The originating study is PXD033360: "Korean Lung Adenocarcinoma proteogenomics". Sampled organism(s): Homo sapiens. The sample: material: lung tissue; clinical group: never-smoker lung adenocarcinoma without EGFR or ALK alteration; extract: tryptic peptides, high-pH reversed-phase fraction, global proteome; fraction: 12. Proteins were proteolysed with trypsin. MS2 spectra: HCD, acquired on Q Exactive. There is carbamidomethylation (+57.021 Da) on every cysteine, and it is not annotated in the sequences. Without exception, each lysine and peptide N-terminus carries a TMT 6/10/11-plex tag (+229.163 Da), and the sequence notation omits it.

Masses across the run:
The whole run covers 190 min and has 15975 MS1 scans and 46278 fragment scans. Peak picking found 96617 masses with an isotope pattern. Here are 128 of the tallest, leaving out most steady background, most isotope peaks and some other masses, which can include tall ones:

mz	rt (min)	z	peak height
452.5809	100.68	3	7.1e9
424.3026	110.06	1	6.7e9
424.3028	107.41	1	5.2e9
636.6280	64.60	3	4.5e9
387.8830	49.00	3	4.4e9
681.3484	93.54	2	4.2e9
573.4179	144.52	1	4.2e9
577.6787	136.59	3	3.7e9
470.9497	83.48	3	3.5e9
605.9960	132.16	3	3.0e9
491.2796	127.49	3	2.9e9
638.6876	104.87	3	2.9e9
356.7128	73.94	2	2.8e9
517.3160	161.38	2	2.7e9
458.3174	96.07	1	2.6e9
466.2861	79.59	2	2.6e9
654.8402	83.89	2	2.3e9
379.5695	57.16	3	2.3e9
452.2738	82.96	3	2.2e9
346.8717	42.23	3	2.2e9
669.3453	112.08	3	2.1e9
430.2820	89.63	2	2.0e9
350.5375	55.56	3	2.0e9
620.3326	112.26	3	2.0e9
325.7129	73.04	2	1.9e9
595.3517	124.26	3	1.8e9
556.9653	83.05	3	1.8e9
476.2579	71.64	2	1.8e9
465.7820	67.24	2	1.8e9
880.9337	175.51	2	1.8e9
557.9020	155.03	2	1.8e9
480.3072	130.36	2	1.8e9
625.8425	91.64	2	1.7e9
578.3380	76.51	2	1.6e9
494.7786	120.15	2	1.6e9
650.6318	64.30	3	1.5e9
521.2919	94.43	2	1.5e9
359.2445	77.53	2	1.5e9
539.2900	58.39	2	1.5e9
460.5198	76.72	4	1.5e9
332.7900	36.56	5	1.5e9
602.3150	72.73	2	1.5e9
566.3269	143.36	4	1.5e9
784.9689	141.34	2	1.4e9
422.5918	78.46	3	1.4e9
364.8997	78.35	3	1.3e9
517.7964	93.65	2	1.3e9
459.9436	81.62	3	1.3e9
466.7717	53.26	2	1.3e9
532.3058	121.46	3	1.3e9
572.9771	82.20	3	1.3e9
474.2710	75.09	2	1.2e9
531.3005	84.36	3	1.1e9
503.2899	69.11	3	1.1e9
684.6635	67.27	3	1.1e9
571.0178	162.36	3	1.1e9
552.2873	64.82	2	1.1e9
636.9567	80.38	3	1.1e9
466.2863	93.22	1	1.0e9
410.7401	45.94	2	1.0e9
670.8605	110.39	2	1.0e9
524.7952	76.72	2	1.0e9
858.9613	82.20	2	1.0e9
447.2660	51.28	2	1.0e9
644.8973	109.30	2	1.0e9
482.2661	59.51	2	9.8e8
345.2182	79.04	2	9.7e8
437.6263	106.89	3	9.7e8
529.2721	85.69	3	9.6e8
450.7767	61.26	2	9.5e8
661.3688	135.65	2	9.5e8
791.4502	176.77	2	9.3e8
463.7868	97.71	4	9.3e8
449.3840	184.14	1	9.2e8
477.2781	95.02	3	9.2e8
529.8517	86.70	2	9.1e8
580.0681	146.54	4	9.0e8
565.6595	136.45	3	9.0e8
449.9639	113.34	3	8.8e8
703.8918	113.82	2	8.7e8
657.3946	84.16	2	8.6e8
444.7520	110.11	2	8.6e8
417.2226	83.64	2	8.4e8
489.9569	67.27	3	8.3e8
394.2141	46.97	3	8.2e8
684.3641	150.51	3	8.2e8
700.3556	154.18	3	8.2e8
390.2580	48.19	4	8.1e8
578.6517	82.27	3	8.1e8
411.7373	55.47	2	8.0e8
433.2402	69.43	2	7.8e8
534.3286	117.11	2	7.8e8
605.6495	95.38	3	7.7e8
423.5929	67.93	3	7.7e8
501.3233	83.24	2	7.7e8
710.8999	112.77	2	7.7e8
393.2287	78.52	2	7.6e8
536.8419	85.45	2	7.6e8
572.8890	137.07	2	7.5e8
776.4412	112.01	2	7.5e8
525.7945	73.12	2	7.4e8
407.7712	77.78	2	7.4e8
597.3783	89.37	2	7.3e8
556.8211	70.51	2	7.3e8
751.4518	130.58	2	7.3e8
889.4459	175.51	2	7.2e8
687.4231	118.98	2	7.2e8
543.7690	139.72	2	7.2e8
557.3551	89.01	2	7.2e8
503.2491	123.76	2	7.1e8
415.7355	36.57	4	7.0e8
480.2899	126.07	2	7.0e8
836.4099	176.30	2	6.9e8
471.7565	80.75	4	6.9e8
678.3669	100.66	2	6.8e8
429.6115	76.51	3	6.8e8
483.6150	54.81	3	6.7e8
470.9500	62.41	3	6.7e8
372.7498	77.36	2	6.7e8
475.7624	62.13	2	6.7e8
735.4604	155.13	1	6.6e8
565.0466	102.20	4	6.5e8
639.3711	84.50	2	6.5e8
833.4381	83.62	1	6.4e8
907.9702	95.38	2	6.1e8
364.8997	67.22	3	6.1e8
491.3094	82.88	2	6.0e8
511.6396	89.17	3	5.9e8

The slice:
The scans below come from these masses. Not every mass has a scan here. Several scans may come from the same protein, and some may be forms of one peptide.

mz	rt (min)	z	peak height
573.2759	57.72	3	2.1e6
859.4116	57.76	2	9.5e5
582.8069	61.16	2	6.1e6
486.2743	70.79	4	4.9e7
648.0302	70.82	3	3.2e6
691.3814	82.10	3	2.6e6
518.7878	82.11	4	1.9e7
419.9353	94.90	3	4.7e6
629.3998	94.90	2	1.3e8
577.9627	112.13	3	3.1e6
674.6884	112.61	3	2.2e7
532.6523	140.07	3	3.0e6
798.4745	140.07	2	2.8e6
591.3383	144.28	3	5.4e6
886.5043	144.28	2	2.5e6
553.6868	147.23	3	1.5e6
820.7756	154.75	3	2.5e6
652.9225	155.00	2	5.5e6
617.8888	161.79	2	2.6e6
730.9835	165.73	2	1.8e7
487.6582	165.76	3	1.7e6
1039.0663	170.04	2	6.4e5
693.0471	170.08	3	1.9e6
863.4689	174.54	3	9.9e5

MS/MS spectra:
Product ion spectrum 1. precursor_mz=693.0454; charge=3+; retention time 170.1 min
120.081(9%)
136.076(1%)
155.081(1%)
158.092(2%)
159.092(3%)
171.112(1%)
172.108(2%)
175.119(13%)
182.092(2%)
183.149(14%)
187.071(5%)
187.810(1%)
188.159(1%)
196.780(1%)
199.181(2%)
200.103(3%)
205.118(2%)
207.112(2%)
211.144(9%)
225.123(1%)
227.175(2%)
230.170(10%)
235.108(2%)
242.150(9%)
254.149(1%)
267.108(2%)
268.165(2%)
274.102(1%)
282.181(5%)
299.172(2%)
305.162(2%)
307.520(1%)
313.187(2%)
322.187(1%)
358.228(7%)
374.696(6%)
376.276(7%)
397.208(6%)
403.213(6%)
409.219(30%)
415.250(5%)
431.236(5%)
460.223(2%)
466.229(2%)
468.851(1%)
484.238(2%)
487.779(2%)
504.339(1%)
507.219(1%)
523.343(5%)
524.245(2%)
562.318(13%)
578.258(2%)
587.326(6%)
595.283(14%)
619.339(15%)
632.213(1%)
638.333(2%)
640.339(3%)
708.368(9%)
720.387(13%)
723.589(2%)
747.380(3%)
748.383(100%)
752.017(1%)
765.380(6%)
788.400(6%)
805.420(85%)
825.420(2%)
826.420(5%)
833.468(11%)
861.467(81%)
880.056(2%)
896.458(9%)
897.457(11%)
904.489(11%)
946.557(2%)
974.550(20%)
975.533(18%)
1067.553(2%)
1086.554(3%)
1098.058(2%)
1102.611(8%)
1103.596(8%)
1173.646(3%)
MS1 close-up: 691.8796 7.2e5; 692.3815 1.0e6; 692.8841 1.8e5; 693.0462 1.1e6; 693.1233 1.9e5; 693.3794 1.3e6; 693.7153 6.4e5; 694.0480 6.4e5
Marked peaks: 120.081 = immonium F, 158.092 = y1-NH3, 171.112 = internal AV, 172.108 = internal QA-CO, 175.119 = y1, 183.149 = internal PL-CO, 187.071 = internal GE, 199.181 = internal LL-CO, 200.103 = internal QA, 207.112 = internal SF-CO, 211.144 = internal PL, 227.175 = internal LL, 230.170 = tag ion, 235.108 = internal SF, 242.150 = internal LQ, 268.165 = internal AVP, 274.102 = internal ADS, 282.181 = internal PLA, 299.172 = internal QAV, 305.162 = y2-NH3, 313.187 = internal LQA, 322.187 = y2, 358.228 = b1, 397.208 = internal PLAD, 403.213 = y7 2+, 409.219 = y3, 415.250 = b2, 484.238 = internal PLADS, 507.219 = y4-NH3, 524.245 = y4, 562.318 = b3, 578.258 = y5-NH3, 595.283 = y5, 619.339 = b4, 708.368 = y6, 720.387 = a5, 748.383 = b5, 788.400 = y7-NH3, 805.420 = y7, 833.468 = a6, 861.467 = b6, 904.489 = y8, 946.557 = a7, 974.550 = b7, 975.533 = y9, 1086.554 = y10-NH3, 1102.611 = b8, 1173.646 = b9
Proposed sequence: QGFGELLQAVPLADSFR
Certainty: very high, 99%
Alternative assignments: -
From: DNA repair nuclease/redox regulator APEX1 (APEX1, P27695)

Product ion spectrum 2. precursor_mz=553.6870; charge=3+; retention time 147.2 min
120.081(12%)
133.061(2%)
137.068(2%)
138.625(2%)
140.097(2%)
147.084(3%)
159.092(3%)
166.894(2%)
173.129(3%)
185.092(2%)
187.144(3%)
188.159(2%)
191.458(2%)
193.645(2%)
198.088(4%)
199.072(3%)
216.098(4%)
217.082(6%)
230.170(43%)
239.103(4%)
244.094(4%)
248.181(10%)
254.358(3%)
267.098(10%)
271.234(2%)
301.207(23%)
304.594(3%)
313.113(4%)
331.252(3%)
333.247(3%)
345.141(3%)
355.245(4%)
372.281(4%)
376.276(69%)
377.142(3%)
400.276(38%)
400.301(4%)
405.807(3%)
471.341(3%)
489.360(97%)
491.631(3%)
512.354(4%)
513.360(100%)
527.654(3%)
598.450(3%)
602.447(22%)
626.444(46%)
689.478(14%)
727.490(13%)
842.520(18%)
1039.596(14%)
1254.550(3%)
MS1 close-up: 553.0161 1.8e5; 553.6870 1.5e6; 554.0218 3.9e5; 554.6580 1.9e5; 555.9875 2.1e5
Marked peaks: 198.088 = internal QS-H2O, 199.072 = internal TD-H2O, 216.098 = internal QS, 217.082 = internal TD, 230.170 = tag ion, 244.094 = internal DQ, 301.207 = b1, 345.141 = internal TDQ, 372.281 = a2, 376.276 = y1, 400.276 = b2, 489.360 = y2, 513.360 = b3, 598.450 = a4, 602.447 = y3, 626.444 = b4, 689.478 = y4, 727.490 = b5, 842.520 = b6, 1039.596 = b8-H2O
Proposed sequence: AVLITDQSILK
Certainty: very high, 99%
Alternative assignments: -
From: Rab proteins geranylgeranyltransferase component A 2 (CHML, P26374)

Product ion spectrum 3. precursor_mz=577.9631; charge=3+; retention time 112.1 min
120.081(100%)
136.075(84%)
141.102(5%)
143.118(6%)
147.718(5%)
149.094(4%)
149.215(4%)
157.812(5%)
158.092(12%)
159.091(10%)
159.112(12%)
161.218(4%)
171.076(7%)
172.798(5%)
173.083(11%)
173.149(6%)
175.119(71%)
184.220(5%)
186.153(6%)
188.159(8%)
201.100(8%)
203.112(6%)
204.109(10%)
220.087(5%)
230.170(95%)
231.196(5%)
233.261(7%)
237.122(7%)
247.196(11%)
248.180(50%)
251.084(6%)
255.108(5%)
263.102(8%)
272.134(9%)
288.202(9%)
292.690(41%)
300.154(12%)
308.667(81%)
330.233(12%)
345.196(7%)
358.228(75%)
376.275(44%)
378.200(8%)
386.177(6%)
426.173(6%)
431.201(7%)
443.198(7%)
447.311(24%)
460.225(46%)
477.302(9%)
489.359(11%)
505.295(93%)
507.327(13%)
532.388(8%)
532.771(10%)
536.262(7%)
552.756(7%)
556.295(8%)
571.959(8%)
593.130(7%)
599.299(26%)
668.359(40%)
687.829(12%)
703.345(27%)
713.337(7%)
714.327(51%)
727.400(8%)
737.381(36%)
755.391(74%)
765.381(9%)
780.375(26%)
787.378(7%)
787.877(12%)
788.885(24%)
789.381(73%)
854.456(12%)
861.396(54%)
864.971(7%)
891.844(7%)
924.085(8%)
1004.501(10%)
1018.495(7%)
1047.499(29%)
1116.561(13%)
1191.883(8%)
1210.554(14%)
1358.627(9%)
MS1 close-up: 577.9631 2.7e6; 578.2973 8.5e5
Marked peaks: 120.081 = immonium F, 136.075 = immonium Y, 158.092 = y1-NH3, 175.119 = y1, 230.170 = tag ion, 263.102 = internal FD, 272.134 = y2-NH3, 300.154 = y5-NH3 2+, 308.667 = y5 2+, 330.233 = a1, 358.228 = b1, 386.177 = y3-NH3, 431.201 = y7-NH3 2+, 443.198 = y4-NH3, 460.225 = y4, 477.302 = a2, 505.295 = b2, 571.959 = prec-H2O 3+, 599.299 = y5-NH3, 668.359 = b3, 687.829 = y11 2+, 713.337 = y6-H2O, 714.327 = y6-NH3, 727.400 = a4, 737.381 = b4-H2O, 755.391 = b4, 854.456 = b5, 861.396 = y7-NH3, 1047.499 = y9-NH3, 1116.561 = b7, 1210.554 = y10-NH3
Proposed sequence: QFYSVFDRGNNR
Certainty: very high, 99%
Alternative assignments: -
From: Cathepsin E (CTSE, P14091)

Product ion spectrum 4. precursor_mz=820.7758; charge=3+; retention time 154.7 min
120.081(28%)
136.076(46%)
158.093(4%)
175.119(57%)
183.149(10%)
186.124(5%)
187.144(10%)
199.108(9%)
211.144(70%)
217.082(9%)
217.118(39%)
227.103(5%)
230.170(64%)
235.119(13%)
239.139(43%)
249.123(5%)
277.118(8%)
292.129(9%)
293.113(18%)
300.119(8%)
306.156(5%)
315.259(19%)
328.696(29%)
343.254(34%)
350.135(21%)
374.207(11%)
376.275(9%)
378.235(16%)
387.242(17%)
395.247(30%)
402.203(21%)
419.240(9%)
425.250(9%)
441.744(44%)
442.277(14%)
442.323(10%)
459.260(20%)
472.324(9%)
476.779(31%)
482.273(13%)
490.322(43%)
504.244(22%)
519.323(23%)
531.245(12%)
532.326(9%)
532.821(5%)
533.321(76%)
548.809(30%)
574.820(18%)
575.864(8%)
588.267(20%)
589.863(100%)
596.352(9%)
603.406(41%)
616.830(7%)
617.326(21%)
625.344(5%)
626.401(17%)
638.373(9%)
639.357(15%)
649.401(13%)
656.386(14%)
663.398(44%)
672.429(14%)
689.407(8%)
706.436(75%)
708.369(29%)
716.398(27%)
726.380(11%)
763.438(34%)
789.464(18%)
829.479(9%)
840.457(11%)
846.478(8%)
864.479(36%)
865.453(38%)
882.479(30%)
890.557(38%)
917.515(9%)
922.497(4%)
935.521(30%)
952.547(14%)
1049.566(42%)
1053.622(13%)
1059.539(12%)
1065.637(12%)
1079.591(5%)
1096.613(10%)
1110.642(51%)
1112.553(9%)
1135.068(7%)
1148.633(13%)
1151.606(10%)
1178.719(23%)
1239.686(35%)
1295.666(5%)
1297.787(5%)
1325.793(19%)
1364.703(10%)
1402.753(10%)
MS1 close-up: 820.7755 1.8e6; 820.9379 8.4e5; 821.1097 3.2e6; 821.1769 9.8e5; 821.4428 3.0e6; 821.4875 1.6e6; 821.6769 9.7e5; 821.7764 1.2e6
Marked peaks: 120.081 = immonium F, 158.093 = y1-NH3, 175.119 = y1, 230.170 = tag ion, 315.259 = a1, 328.696 = y5 2+, 343.254 = b1, 441.744 = y7 2+, 482.273 = internal PLRD, 490.322 = b2, 548.809 = y9 2+, 603.406 = b3, 638.373 = y5-H2O, 639.357 = y5-NH3, 656.386 = y5, 708.369 = internal PEPLRD, 763.438 = b4, 846.478 = b5-H2O, 864.479 = b5, 865.453 = y7-NH3, 882.479 = y7, 917.515 = b6-H2O, 935.521 = b6, 1049.566 = b7, 1059.539 = y18 2+, 1079.591 = y9-NH3, 1096.613 = y9, 1148.633 = b8, 1295.666 = y11-NH3, 1364.703 = b10
Proposed sequence: LFICTANVTDTIPEPLRDR
Certainty: very high, 99%
Alternative assignments: -
From: Lon protease homolog, mitochondrial (LONP1, P36776)

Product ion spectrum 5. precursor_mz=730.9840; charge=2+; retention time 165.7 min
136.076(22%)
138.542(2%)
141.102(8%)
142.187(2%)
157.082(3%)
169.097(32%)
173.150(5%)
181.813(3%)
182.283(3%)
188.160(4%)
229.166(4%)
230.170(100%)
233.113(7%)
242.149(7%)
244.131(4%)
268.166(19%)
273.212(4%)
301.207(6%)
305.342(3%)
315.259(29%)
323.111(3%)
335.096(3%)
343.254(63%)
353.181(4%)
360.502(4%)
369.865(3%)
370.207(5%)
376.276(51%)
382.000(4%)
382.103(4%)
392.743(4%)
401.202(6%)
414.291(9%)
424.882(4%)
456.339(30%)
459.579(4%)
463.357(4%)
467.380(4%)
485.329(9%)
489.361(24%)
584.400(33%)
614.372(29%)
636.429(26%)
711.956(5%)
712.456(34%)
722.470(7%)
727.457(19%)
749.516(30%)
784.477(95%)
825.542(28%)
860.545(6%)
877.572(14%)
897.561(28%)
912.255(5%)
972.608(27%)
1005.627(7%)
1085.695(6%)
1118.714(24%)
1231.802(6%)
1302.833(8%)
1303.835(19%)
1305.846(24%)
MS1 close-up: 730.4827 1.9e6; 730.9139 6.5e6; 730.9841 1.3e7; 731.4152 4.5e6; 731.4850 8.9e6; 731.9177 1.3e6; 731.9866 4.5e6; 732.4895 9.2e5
Marked peaks: 230.170 = tag ion, 242.149 = internal LQ, 315.259 = a1, 343.254 = b1, 370.207 = internal LQQ, 376.276 = y1, 456.339 = b2, 489.361 = y2, 584.400 = b3, 636.429 = y3, 712.456 = b4, 722.470 = prec-NH3 2+, 749.516 = y4, 825.542 = b5, 860.545 = y5-NH3, 877.572 = y5, 972.608 = b6, 1005.627 = y6, 1085.695 = b7, 1118.714 = y7
Proposed sequence: LLQQLFLK
Certainty: very high, 99%
Alternative assignments: -
From: BRCA2 and CDKN1A-interacting protein (BCCIP, Q9P287)

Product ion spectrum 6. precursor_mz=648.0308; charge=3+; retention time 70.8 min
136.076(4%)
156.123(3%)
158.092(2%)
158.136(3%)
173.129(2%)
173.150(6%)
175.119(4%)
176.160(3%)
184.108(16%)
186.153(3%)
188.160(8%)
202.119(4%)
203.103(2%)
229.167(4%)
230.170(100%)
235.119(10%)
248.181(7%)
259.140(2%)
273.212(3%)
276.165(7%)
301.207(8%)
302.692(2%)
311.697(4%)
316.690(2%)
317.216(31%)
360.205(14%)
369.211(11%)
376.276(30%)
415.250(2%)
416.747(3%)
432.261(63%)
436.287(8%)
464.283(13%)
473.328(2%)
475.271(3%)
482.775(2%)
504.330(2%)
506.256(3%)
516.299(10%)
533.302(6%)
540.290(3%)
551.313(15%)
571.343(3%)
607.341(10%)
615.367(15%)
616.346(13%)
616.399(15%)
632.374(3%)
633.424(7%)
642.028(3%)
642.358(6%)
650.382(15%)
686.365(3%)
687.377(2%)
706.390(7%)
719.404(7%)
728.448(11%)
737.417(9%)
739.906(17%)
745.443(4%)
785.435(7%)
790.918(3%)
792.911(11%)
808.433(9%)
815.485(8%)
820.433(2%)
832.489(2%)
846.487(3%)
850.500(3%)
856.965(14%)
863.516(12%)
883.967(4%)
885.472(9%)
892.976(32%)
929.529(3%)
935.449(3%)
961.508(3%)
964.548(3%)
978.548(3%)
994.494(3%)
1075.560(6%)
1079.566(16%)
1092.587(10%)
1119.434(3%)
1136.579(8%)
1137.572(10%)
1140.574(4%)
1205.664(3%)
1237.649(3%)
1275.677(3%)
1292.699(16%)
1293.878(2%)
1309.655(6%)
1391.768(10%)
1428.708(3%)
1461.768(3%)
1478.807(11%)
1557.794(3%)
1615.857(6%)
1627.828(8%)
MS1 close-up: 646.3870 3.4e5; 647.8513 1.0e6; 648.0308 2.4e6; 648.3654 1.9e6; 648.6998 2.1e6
Marked peaks: 230.170 = tag ion, 276.165 = b3 2+, 316.690 = b4-H2O 2+, 317.216 = y3 2+, 360.205 = b5-H2O 2+, 369.211 = b5 2+, 376.276 = y1, 416.747 = b6-H2O 2+, 432.261 = y5 2+, 436.287 = a2, 464.283 = b2, 482.775 = b7 2+, 533.302 = b3-H2O, 540.290 = b8 2+, 551.313 = b3, 616.399 = y3-NH3, 632.374 = b4-H2O, 633.424 = y3, 642.028 = prec-H2O 3+, 642.358 = prec-NH3 3+, 650.382 = b4, 687.377 = y10-H2O 2+, 719.404 = b5-H2O, 737.417 = b5, 739.906 = y11 2+, 745.443 = y4-NH3, 808.433 = y12 2+, 832.489 = b6-H2O, 846.487 = y5-NH3, 850.500 = b6, 863.516 = y5, 961.508 = y6-NH3, 964.548 = b7, 978.548 = y6, 1075.560 = y7-NH3, 1079.566 = b8, 1092.587 = y7, 1205.664 = y8, 1275.677 = y9-NH3, 1292.699 = y9, 1309.655 = b10, 1391.768 = y10, 1461.768 = y11-NH3, 1478.807 = y11, 1615.857 = y12
Proposed sequence: PHSVSLNDTETRK
Certainty: very high, 99%
Alternative assignments: -
From: Vesicle-associated membrane protein-associated protein A (VAPA, Q9P0L0)

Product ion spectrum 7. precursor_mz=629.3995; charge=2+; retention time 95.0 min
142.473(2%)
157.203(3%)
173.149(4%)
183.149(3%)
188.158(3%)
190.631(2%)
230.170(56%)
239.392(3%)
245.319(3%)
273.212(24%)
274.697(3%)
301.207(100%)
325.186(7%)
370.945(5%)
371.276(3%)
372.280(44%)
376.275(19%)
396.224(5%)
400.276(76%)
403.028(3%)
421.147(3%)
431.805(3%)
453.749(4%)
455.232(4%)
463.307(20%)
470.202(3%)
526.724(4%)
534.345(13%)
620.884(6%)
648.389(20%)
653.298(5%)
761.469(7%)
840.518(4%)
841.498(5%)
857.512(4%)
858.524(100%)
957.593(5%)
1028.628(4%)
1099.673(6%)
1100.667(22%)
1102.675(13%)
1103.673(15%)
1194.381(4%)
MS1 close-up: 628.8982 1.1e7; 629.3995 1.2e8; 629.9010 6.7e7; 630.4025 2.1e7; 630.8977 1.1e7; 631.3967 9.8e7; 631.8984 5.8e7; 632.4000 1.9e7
Marked peaks: 230.170 = tag ion, 273.212 = a1, 301.207 = b1, 325.186 = internal PLN, 372.280 = a2, 376.275 = y1, 396.224 = internal PLNA, 400.276 = b2, 463.307 = y2, 534.345 = y3, 620.884 = prec-NH3 2+, 648.389 = y4, 761.469 = y5, 840.518 = y6-H2O, 841.498 = y6-NH3, 858.524 = y6, 957.593 = y7
Proposed sequence: AVPLNASK
Certainty: very high, 99%
Alternative assignments: -
From: Vesicle-associated membrane protein-associated protein A (VAPA, Q9P0L0)

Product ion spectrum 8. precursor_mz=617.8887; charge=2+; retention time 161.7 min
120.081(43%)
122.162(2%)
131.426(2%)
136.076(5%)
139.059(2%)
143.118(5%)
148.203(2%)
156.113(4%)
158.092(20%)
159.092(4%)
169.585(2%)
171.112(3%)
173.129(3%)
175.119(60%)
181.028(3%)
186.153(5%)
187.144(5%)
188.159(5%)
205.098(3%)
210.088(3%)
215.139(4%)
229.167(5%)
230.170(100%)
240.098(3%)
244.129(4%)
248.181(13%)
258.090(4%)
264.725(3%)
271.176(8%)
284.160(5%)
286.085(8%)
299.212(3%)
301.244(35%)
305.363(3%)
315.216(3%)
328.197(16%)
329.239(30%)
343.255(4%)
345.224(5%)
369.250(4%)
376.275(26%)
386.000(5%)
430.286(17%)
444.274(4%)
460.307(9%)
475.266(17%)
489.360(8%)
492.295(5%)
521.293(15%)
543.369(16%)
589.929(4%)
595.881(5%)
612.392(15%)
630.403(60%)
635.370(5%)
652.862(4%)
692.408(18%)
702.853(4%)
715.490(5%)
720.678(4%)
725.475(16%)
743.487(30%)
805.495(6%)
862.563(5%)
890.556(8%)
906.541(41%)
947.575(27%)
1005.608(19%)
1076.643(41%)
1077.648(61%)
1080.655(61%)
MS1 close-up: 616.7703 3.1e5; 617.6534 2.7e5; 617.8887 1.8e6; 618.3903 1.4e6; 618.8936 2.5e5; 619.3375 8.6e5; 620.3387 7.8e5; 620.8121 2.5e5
Marked peaks: 120.081 = immonium F, 143.118 = internal GL-CO, 158.092 = y1-NH3, 171.112 = internal GL, 175.119 = y1, 187.144 = internal TL-CO, 205.098 = internal FG, 215.139 = internal TL, 230.170 = tag ion, 271.176 = y2-NH3, 301.244 = a1, 328.197 = y3-NH3, 329.239 = b1, 345.224 = y3, 430.286 = b2, 475.266 = y4-NH3, 492.295 = y4, 543.369 = b3, 612.392 = b4-H2O, 630.403 = b4, 692.408 = y6, 715.490 = a5, 725.475 = b5-H2O, 743.487 = b5, 805.495 = y7, 862.563 = a6, 890.556 = b6, 906.541 = y8, 947.575 = b7
Proposed sequence: VTLSLFGLR
Certainty: very high, 99%
Alternative assignments: -
From: GEM-interacting protein (GMIP, Q9P107)

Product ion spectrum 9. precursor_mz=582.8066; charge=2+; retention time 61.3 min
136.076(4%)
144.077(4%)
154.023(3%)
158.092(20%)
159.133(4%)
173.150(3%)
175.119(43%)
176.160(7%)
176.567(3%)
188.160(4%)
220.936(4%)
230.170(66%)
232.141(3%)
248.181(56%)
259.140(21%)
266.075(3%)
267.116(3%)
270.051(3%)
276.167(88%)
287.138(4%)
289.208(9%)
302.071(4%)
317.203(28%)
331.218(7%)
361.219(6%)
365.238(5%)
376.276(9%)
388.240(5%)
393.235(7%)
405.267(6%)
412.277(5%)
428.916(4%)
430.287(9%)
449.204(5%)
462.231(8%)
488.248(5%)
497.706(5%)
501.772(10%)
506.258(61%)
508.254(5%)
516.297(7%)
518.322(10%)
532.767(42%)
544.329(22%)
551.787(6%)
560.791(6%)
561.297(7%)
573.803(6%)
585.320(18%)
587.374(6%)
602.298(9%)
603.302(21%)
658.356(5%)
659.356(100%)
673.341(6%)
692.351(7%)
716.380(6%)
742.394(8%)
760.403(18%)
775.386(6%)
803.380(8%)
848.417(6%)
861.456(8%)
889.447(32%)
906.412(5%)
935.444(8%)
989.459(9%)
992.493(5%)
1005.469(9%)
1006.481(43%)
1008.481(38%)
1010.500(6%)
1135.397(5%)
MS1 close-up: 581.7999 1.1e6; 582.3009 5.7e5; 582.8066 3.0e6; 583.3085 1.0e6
Marked peaks: 158.092 = y1-NH3, 175.119 = y1, 230.170 = tag ion, 259.140 = y2-NH3, 276.167 = y2, 289.208 = a1, 317.203 = b1, 412.277 = b2-H2O, 430.287 = b2, 488.248 = y4-H2O, 506.258 = y4, 544.329 = b3, 573.803 = prec-H2O 2+, 659.356 = b4, 742.394 = b5-H2O, 760.403 = b5, 848.417 = y7, 861.456 = a6, 889.447 = b6
Proposed sequence: SLNDTETR
Certainty: very high, 99%
Alternative assignments: -
From: Vesicle-associated membrane protein-associated protein A (VAPA, Q9P0L0)

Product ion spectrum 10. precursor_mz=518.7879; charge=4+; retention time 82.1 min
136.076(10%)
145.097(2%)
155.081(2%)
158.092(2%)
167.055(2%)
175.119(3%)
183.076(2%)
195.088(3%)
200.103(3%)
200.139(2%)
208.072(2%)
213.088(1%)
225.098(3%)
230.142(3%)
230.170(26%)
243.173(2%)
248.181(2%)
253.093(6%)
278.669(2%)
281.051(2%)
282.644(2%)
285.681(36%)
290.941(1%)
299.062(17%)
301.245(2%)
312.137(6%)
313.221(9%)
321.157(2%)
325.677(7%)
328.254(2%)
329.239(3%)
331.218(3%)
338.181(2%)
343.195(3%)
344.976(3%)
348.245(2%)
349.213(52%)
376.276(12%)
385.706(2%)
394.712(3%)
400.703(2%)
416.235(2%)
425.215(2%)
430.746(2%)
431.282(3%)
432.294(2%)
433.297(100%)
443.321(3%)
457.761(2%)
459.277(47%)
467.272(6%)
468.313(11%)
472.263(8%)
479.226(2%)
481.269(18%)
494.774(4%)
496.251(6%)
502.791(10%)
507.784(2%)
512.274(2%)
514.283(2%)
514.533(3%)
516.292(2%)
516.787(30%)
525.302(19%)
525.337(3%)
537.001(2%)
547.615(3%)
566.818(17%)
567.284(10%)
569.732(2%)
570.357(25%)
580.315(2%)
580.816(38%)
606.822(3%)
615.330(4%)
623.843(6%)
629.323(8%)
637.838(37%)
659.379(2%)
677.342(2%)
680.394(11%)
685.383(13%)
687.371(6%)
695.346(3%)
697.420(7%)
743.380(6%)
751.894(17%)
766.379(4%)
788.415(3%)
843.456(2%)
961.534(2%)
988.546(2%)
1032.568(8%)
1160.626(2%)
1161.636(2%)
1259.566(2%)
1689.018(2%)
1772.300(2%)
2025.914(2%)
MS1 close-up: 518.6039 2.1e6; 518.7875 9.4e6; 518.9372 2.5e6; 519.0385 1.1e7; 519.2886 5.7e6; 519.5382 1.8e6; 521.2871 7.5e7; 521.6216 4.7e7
Marked peaks: 136.076 = immonium Y, 195.088 = internal HG, 200.103 = internal AQ, 213.088 = internal PD, 225.098 = internal DH-CO, 230.170 = tag ion, 243.173 = b2 2+, 253.093 = internal DH, 285.681 = y3 2+, 301.245 = a1, 329.239 = b1, 343.195 = y4 2+, 349.213 = b4 2+, 376.276 = y1, 430.746 = b5 2+, 433.297 = y2, 468.313 = b2-NH3, 472.263 = b6-H2O 2+, 481.269 = b6 2+, 507.784 = b7-H2O 2+, 512.274 = y7-NH3 2+, 514.283 = prec-H2O 4+, 514.533 = prec-NH3 4+, 516.787 = b7 2+, 570.357 = y3, 580.816 = b8 2+, 629.323 = b9-NH3 2+, 637.838 = b9 2+, 680.394 = b4-NH3, 685.383 = y4, 697.420 = b4, 743.380 = b11-NH3 2+, 751.894 = b11 2+, 843.456 = b5-NH3, 961.534 = b6, 1032.568 = b7, 1160.626 = b8, 1161.636 = b8 isotope
Proposed sequence: VRPDYTAQNLDHGK
Certainty: very high, 99%
Alternative assignments: -
From: Small ribosomal subunit protein mS34 (MRPS34, P82930)

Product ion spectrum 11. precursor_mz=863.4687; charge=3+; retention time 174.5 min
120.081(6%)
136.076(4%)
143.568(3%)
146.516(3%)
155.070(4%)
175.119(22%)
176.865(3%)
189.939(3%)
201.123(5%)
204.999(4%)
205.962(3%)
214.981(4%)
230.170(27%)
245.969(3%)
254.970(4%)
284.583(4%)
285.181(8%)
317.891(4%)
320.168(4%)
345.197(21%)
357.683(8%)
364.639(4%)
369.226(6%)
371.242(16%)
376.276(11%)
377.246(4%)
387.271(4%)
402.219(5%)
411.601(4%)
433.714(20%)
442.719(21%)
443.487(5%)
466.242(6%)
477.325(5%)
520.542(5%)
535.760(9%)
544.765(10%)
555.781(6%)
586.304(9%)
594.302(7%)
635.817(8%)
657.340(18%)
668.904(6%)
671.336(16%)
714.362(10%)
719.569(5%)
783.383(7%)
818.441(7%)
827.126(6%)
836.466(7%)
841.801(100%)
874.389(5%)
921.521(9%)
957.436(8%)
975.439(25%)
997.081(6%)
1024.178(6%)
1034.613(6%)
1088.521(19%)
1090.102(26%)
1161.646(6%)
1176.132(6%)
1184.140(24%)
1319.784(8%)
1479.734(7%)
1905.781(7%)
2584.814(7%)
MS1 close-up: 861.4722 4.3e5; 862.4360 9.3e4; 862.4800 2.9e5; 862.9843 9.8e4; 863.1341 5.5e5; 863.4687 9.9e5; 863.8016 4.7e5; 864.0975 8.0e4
Marked peaks: 175.119 = y1, 230.170 = tag ion, 345.197 = b1, 371.242 = y3, 402.219 = b2, 586.304 = b4, 657.340 = b5, 714.362 = b6, 841.801 = prec-CH4SO 3+, 874.389 = b7, 957.436 = b8-H2O, 975.439 = b8, 1088.521 = b9
Proposed sequence: DGPSAGCTIVTALLSLAM[Oxidation]GRPVR at M+1
Certainty: high, 90%
Alternative assignments: -
From: Lon protease homolog, mitochondrial (LONP1, P36776)

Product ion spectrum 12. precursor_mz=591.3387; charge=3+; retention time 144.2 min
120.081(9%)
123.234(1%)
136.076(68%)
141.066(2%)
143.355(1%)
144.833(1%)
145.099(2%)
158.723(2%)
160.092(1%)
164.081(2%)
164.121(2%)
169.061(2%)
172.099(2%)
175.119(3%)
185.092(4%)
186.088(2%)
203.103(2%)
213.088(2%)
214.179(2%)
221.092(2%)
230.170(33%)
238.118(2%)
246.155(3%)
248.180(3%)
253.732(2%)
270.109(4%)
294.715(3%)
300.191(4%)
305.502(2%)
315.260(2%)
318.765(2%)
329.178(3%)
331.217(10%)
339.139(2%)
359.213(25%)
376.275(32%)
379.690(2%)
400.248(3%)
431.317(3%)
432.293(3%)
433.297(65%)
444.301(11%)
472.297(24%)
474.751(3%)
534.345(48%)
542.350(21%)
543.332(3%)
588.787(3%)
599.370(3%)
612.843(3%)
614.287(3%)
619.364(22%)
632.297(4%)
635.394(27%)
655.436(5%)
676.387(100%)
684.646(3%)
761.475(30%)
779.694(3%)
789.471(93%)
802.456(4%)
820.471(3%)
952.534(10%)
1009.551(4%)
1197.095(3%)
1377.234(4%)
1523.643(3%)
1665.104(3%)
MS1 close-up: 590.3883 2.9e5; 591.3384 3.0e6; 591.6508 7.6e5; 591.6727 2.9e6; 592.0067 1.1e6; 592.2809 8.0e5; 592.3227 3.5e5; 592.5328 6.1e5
Marked peaks: 120.081 = immonium F, 136.076 = immonium Y, 185.092 = internal TT-H2O, 186.088 = internal GQ, 203.103 = internal TT, 221.092 = internal YG, 230.170 = tag ion, 331.217 = a1, 359.213 = b1, 376.275 = y1, 433.297 = y2, 444.301 = a2, 472.297 = b2, 534.345 = y3, 619.364 = b3, 635.394 = y4, 676.387 = b4, 761.475 = a5, 789.471 = b5, 802.456 = y6-H2O, 820.471 = y6, 952.534 = b6, 1009.551 = b7
Proposed sequence: EIFGLYGQTTGK
Certainty: very high, 99%
Alternative assignments: -
From: Small COPII coat GTPase SAR1A (SAR1A, Q9NR31)

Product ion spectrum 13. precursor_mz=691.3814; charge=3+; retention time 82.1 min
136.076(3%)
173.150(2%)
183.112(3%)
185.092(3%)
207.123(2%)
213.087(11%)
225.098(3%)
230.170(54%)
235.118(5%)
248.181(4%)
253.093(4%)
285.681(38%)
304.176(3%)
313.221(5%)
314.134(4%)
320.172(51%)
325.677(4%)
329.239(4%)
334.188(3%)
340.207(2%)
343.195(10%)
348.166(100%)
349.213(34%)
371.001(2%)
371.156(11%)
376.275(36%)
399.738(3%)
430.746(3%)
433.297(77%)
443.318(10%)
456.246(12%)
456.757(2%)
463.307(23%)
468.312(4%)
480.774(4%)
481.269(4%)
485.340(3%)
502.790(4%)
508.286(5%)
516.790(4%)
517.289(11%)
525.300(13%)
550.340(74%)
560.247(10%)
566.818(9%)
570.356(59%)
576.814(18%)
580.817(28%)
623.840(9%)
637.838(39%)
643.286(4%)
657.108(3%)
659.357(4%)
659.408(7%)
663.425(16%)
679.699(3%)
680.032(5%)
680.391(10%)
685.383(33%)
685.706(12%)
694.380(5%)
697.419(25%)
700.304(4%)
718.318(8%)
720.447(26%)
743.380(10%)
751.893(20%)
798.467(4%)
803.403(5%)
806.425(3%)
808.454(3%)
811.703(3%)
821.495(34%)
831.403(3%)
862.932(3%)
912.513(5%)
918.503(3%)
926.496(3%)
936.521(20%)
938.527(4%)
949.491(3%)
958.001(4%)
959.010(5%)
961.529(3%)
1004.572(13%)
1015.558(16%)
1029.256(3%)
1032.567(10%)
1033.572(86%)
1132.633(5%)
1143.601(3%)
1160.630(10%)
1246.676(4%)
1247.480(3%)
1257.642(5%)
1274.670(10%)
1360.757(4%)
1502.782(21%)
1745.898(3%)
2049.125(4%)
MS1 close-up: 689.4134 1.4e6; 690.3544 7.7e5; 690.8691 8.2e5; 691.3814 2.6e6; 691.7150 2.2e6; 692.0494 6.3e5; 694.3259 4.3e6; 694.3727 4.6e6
The same neutral mass as scan 10, in a different charge state and at about the same time. Recurring here: scan 10's b9 2+, b11 2+, y1, y2, y3, y3 2+, y4 and y4 2+.
Marked peaks: 136.076 = immonium Y, 185.092 = internal PD-CO, 213.087 = internal PD, 225.098 = internal DH-CO, 230.170 = tag ion, 253.093 = internal DH, 285.681 = y3 2+, 329.239 = b1, 334.188 = y4-H2O 2+, 340.207 = b4-H2O 2+, 343.195 = y4 2+, 349.213 = b4 2+, 376.275 = y1, 399.738 = y5 2+, 430.746 = b5 2+, 433.297 = y2, 456.757 = y6 2+, 468.312 = b2-NH3, 481.269 = b6 2+, 485.340 = b2, 516.790 = b7 2+, 570.356 = y3, 580.817 = b8 2+, 637.838 = b9 2+, 680.391 = b4-NH3, 685.383 = y4, 685.706 = prec-NH3 3+, 694.380 = b10 2+, 697.419 = b4, 743.380 = b11-NH3 2+, 751.893 = b11 2+, 798.467 = y5, 912.513 = y6, 961.529 = b6, 1004.572 = a7, 1032.567 = b7, 1132.633 = a8, 1143.601 = b8-NH3, 1160.630 = b8, 1246.676 = a9, 1257.642 = b9-NH3, 1274.670 = b9, 1502.782 = b11
Proposed sequence: VRPDYTAQNLDHGK
Certainty: very high, 99%
Alternative assignments: -
From: Small ribosomal subunit protein mS34 (MRPS34, P82930)

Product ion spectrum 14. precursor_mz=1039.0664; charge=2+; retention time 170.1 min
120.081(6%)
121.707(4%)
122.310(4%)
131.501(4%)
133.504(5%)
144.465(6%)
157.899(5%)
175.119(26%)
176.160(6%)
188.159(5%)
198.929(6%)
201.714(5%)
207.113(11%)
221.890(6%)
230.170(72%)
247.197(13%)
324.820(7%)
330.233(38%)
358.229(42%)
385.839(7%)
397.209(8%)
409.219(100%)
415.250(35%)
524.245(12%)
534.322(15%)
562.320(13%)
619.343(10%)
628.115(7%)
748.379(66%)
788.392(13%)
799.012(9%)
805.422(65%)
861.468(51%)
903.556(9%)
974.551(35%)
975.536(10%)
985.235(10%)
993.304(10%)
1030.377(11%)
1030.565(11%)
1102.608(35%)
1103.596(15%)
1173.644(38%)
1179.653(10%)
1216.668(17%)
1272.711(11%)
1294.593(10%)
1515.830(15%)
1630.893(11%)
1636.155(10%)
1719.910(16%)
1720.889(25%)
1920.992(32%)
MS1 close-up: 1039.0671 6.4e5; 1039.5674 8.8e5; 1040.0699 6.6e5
Same neutral mass as scan 1, in a different charge state and at about the same time. The peaks in common include that scan's b7, b8, b9, y1, y3, y4, y7 and y9.
Marked peaks: 120.081 = immonium F, 175.119 = y1, 230.170 = tag ion, 330.233 = a1, 358.229 = b1, 397.209 = internal PLAD, 409.219 = y3, 415.250 = b2, 524.245 = y4, 534.322 = a3, 562.320 = b3, 619.343 = b4, 748.379 = b5, 788.392 = y7-NH3, 805.422 = y7, 861.468 = b6, 974.551 = b7, 975.536 = y9, 1030.565 = prec-NH3 2+, 1102.608 = b8, 1103.596 = y10, 1173.644 = b9, 1216.668 = y11, 1272.711 = b10, 1515.830 = y14, 1719.910 = y16
Proposed sequence: QGFGELLQAVPLADSFR
Certainty: very high, 99%
Alternative assignments: -
From: DNA repair nuclease/redox regulator APEX1 (APEX1, P27695)

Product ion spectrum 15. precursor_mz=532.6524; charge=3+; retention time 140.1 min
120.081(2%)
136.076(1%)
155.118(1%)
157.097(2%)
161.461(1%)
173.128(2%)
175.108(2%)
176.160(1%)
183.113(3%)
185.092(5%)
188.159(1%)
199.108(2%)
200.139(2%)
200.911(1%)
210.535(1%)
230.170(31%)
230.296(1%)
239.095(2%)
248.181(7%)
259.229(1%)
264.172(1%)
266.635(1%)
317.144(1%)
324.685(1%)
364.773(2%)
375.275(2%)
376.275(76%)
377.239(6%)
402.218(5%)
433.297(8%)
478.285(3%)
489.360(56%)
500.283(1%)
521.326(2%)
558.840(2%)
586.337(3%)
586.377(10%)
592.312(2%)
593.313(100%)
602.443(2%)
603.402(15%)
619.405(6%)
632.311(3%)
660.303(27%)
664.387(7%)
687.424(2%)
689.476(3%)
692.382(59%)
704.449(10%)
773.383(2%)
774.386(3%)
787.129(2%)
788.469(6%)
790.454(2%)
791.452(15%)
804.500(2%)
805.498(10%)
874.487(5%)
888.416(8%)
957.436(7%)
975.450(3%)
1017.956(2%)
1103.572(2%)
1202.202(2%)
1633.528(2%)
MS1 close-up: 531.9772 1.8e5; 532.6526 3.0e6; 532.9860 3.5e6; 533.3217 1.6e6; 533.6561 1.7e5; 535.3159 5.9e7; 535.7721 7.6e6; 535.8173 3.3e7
Marked peaks: 120.081 = immonium F, 230.170 = tag ion, 317.144 = internal TTN, 376.275 = y1, 377.239 = b1, 478.285 = b2, 489.360 = y2, 586.377 = y3-NH3, 593.313 = b3, 603.402 = y3, 664.387 = a4, 687.424 = y4-NH3, 692.382 = b4, 704.449 = y4, 788.469 = y5-NH3, 791.452 = b5, 805.498 = y5, 874.487 = b6-H2O
Proposed sequence: FTDVVTTNLK
Certainty: very high, 99%
Alternative assignments: -
From: Vesicle-associated membrane protein-associated protein A (VAPA, Q9P0L0) (or a close relative)

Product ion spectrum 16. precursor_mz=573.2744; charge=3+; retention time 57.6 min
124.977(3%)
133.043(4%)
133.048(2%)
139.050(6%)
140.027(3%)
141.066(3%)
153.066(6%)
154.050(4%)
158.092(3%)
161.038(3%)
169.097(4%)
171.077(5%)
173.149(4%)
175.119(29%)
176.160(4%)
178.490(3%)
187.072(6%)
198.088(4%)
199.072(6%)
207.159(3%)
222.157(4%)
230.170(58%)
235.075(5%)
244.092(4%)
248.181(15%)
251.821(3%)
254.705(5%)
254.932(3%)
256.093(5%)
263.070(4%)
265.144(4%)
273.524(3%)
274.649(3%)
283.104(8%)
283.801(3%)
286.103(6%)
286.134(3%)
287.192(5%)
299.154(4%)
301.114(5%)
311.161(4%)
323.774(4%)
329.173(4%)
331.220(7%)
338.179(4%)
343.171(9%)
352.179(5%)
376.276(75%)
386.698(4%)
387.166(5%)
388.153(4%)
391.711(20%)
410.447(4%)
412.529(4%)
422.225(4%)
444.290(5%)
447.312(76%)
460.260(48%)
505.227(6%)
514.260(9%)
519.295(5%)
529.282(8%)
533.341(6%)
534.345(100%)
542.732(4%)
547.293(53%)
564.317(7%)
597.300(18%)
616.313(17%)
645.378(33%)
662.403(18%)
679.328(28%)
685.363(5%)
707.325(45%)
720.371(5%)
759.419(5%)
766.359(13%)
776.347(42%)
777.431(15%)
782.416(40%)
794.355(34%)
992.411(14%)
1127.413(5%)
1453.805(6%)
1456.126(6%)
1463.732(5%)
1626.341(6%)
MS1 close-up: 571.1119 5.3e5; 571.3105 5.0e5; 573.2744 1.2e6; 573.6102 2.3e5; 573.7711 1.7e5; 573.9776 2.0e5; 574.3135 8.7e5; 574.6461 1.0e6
Marked peaks: 133.043 = immonium C(cam), 230.170 = tag ion, 235.075 = internal SM[Oxidation], 244.092 = internal DQ, 263.070 = internal M[Oxidation]D, 331.220 = b1, 376.276 = y1, 447.312 = y2, 460.260 = b2, 519.295 = a3, 529.282 = b3-H2O, 534.345 = y3, 547.293 = b3, 645.378 = y4-NH3, 662.403 = y4, 679.328 = a4, 707.325 = b4, 759.419 = y5-H2O, 766.359 = a5, 776.347 = b5-H2O, 777.431 = y5, 794.355 = b5
Proposed sequence: TESCSM[Oxidation]DQSAK
Certainty: very high, 99%
Alternative assignments: -
From: Cathepsin E (CTSE, P14091)

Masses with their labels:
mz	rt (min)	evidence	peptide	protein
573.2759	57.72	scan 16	TESCSM[Oxidation]DQSAK	CTSE
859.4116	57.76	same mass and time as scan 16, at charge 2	TESCSM[Oxidation]DQSAK	CTSE
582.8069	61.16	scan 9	SLNDTETR	VAPA
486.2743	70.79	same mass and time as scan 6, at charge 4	PHSVSLNDTETRK	VAPA
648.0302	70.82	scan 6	PHSVSLNDTETRK	VAPA
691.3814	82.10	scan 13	VRPDYTAQNLDHGK	MRPS34
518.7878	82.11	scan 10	VRPDYTAQNLDHGK	MRPS34
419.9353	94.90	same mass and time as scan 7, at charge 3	AVPLNASK	VAPA
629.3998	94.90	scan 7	AVPLNASK	VAPA
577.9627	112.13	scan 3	QFYSVFDRGNNR	CTSE
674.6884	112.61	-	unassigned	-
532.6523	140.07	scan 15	FTDVVTTNLK	VAPA (or a close relative)
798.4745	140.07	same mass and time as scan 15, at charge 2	FTDVVTTNLK	VAPA (or a close relative)
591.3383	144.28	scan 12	EIFGLYGQTTGK	SAR1A
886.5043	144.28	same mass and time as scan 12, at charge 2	EIFGLYGQTTGK	SAR1A
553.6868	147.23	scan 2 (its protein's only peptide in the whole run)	AVLITDQSILK	CHML (rests on one peptide)
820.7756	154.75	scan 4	LFICTANVTDTIPEPLRDR	LONP1
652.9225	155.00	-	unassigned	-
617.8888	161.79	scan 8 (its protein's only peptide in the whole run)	VTLSLFGLR	GMIP (rests on one peptide)
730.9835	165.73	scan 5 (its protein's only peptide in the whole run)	LLQQLFLK	BCCIP (rests on one peptide)
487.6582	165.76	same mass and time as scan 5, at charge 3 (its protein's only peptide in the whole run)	LLQQLFLK	BCCIP (rests on one peptide)
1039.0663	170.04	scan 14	QGFGELLQAVPLADSFR	APEX1
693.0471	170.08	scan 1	QGFGELLQAVPLADSFR	APEX1
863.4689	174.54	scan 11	DGPSAGCTIVTALLSLAM[Oxidation]GRPVR at M+1	LONP1

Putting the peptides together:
- Scans 3 and 16: 2 peptides of Cathepsin E (CTSE, P14091). These scans cover residues 57-67 and 377-388 of its 396 residues.
- Scans 4 and 11: 2 peptides of Lon protease homolog, mitochondrial (LONP1, P36776). These scans cover residues 634-652 and 852-874 of its 959 residues.
- Scans 6, 7, 9 and 15: 4 peptides of Vesicle-associated membrane protein-associated protein A (VAPA, Q9P0L0). These scans cover residues 29-38, 147-154 and 162-174 of its 249 residues. 1 of the peptides could also come from a close relative.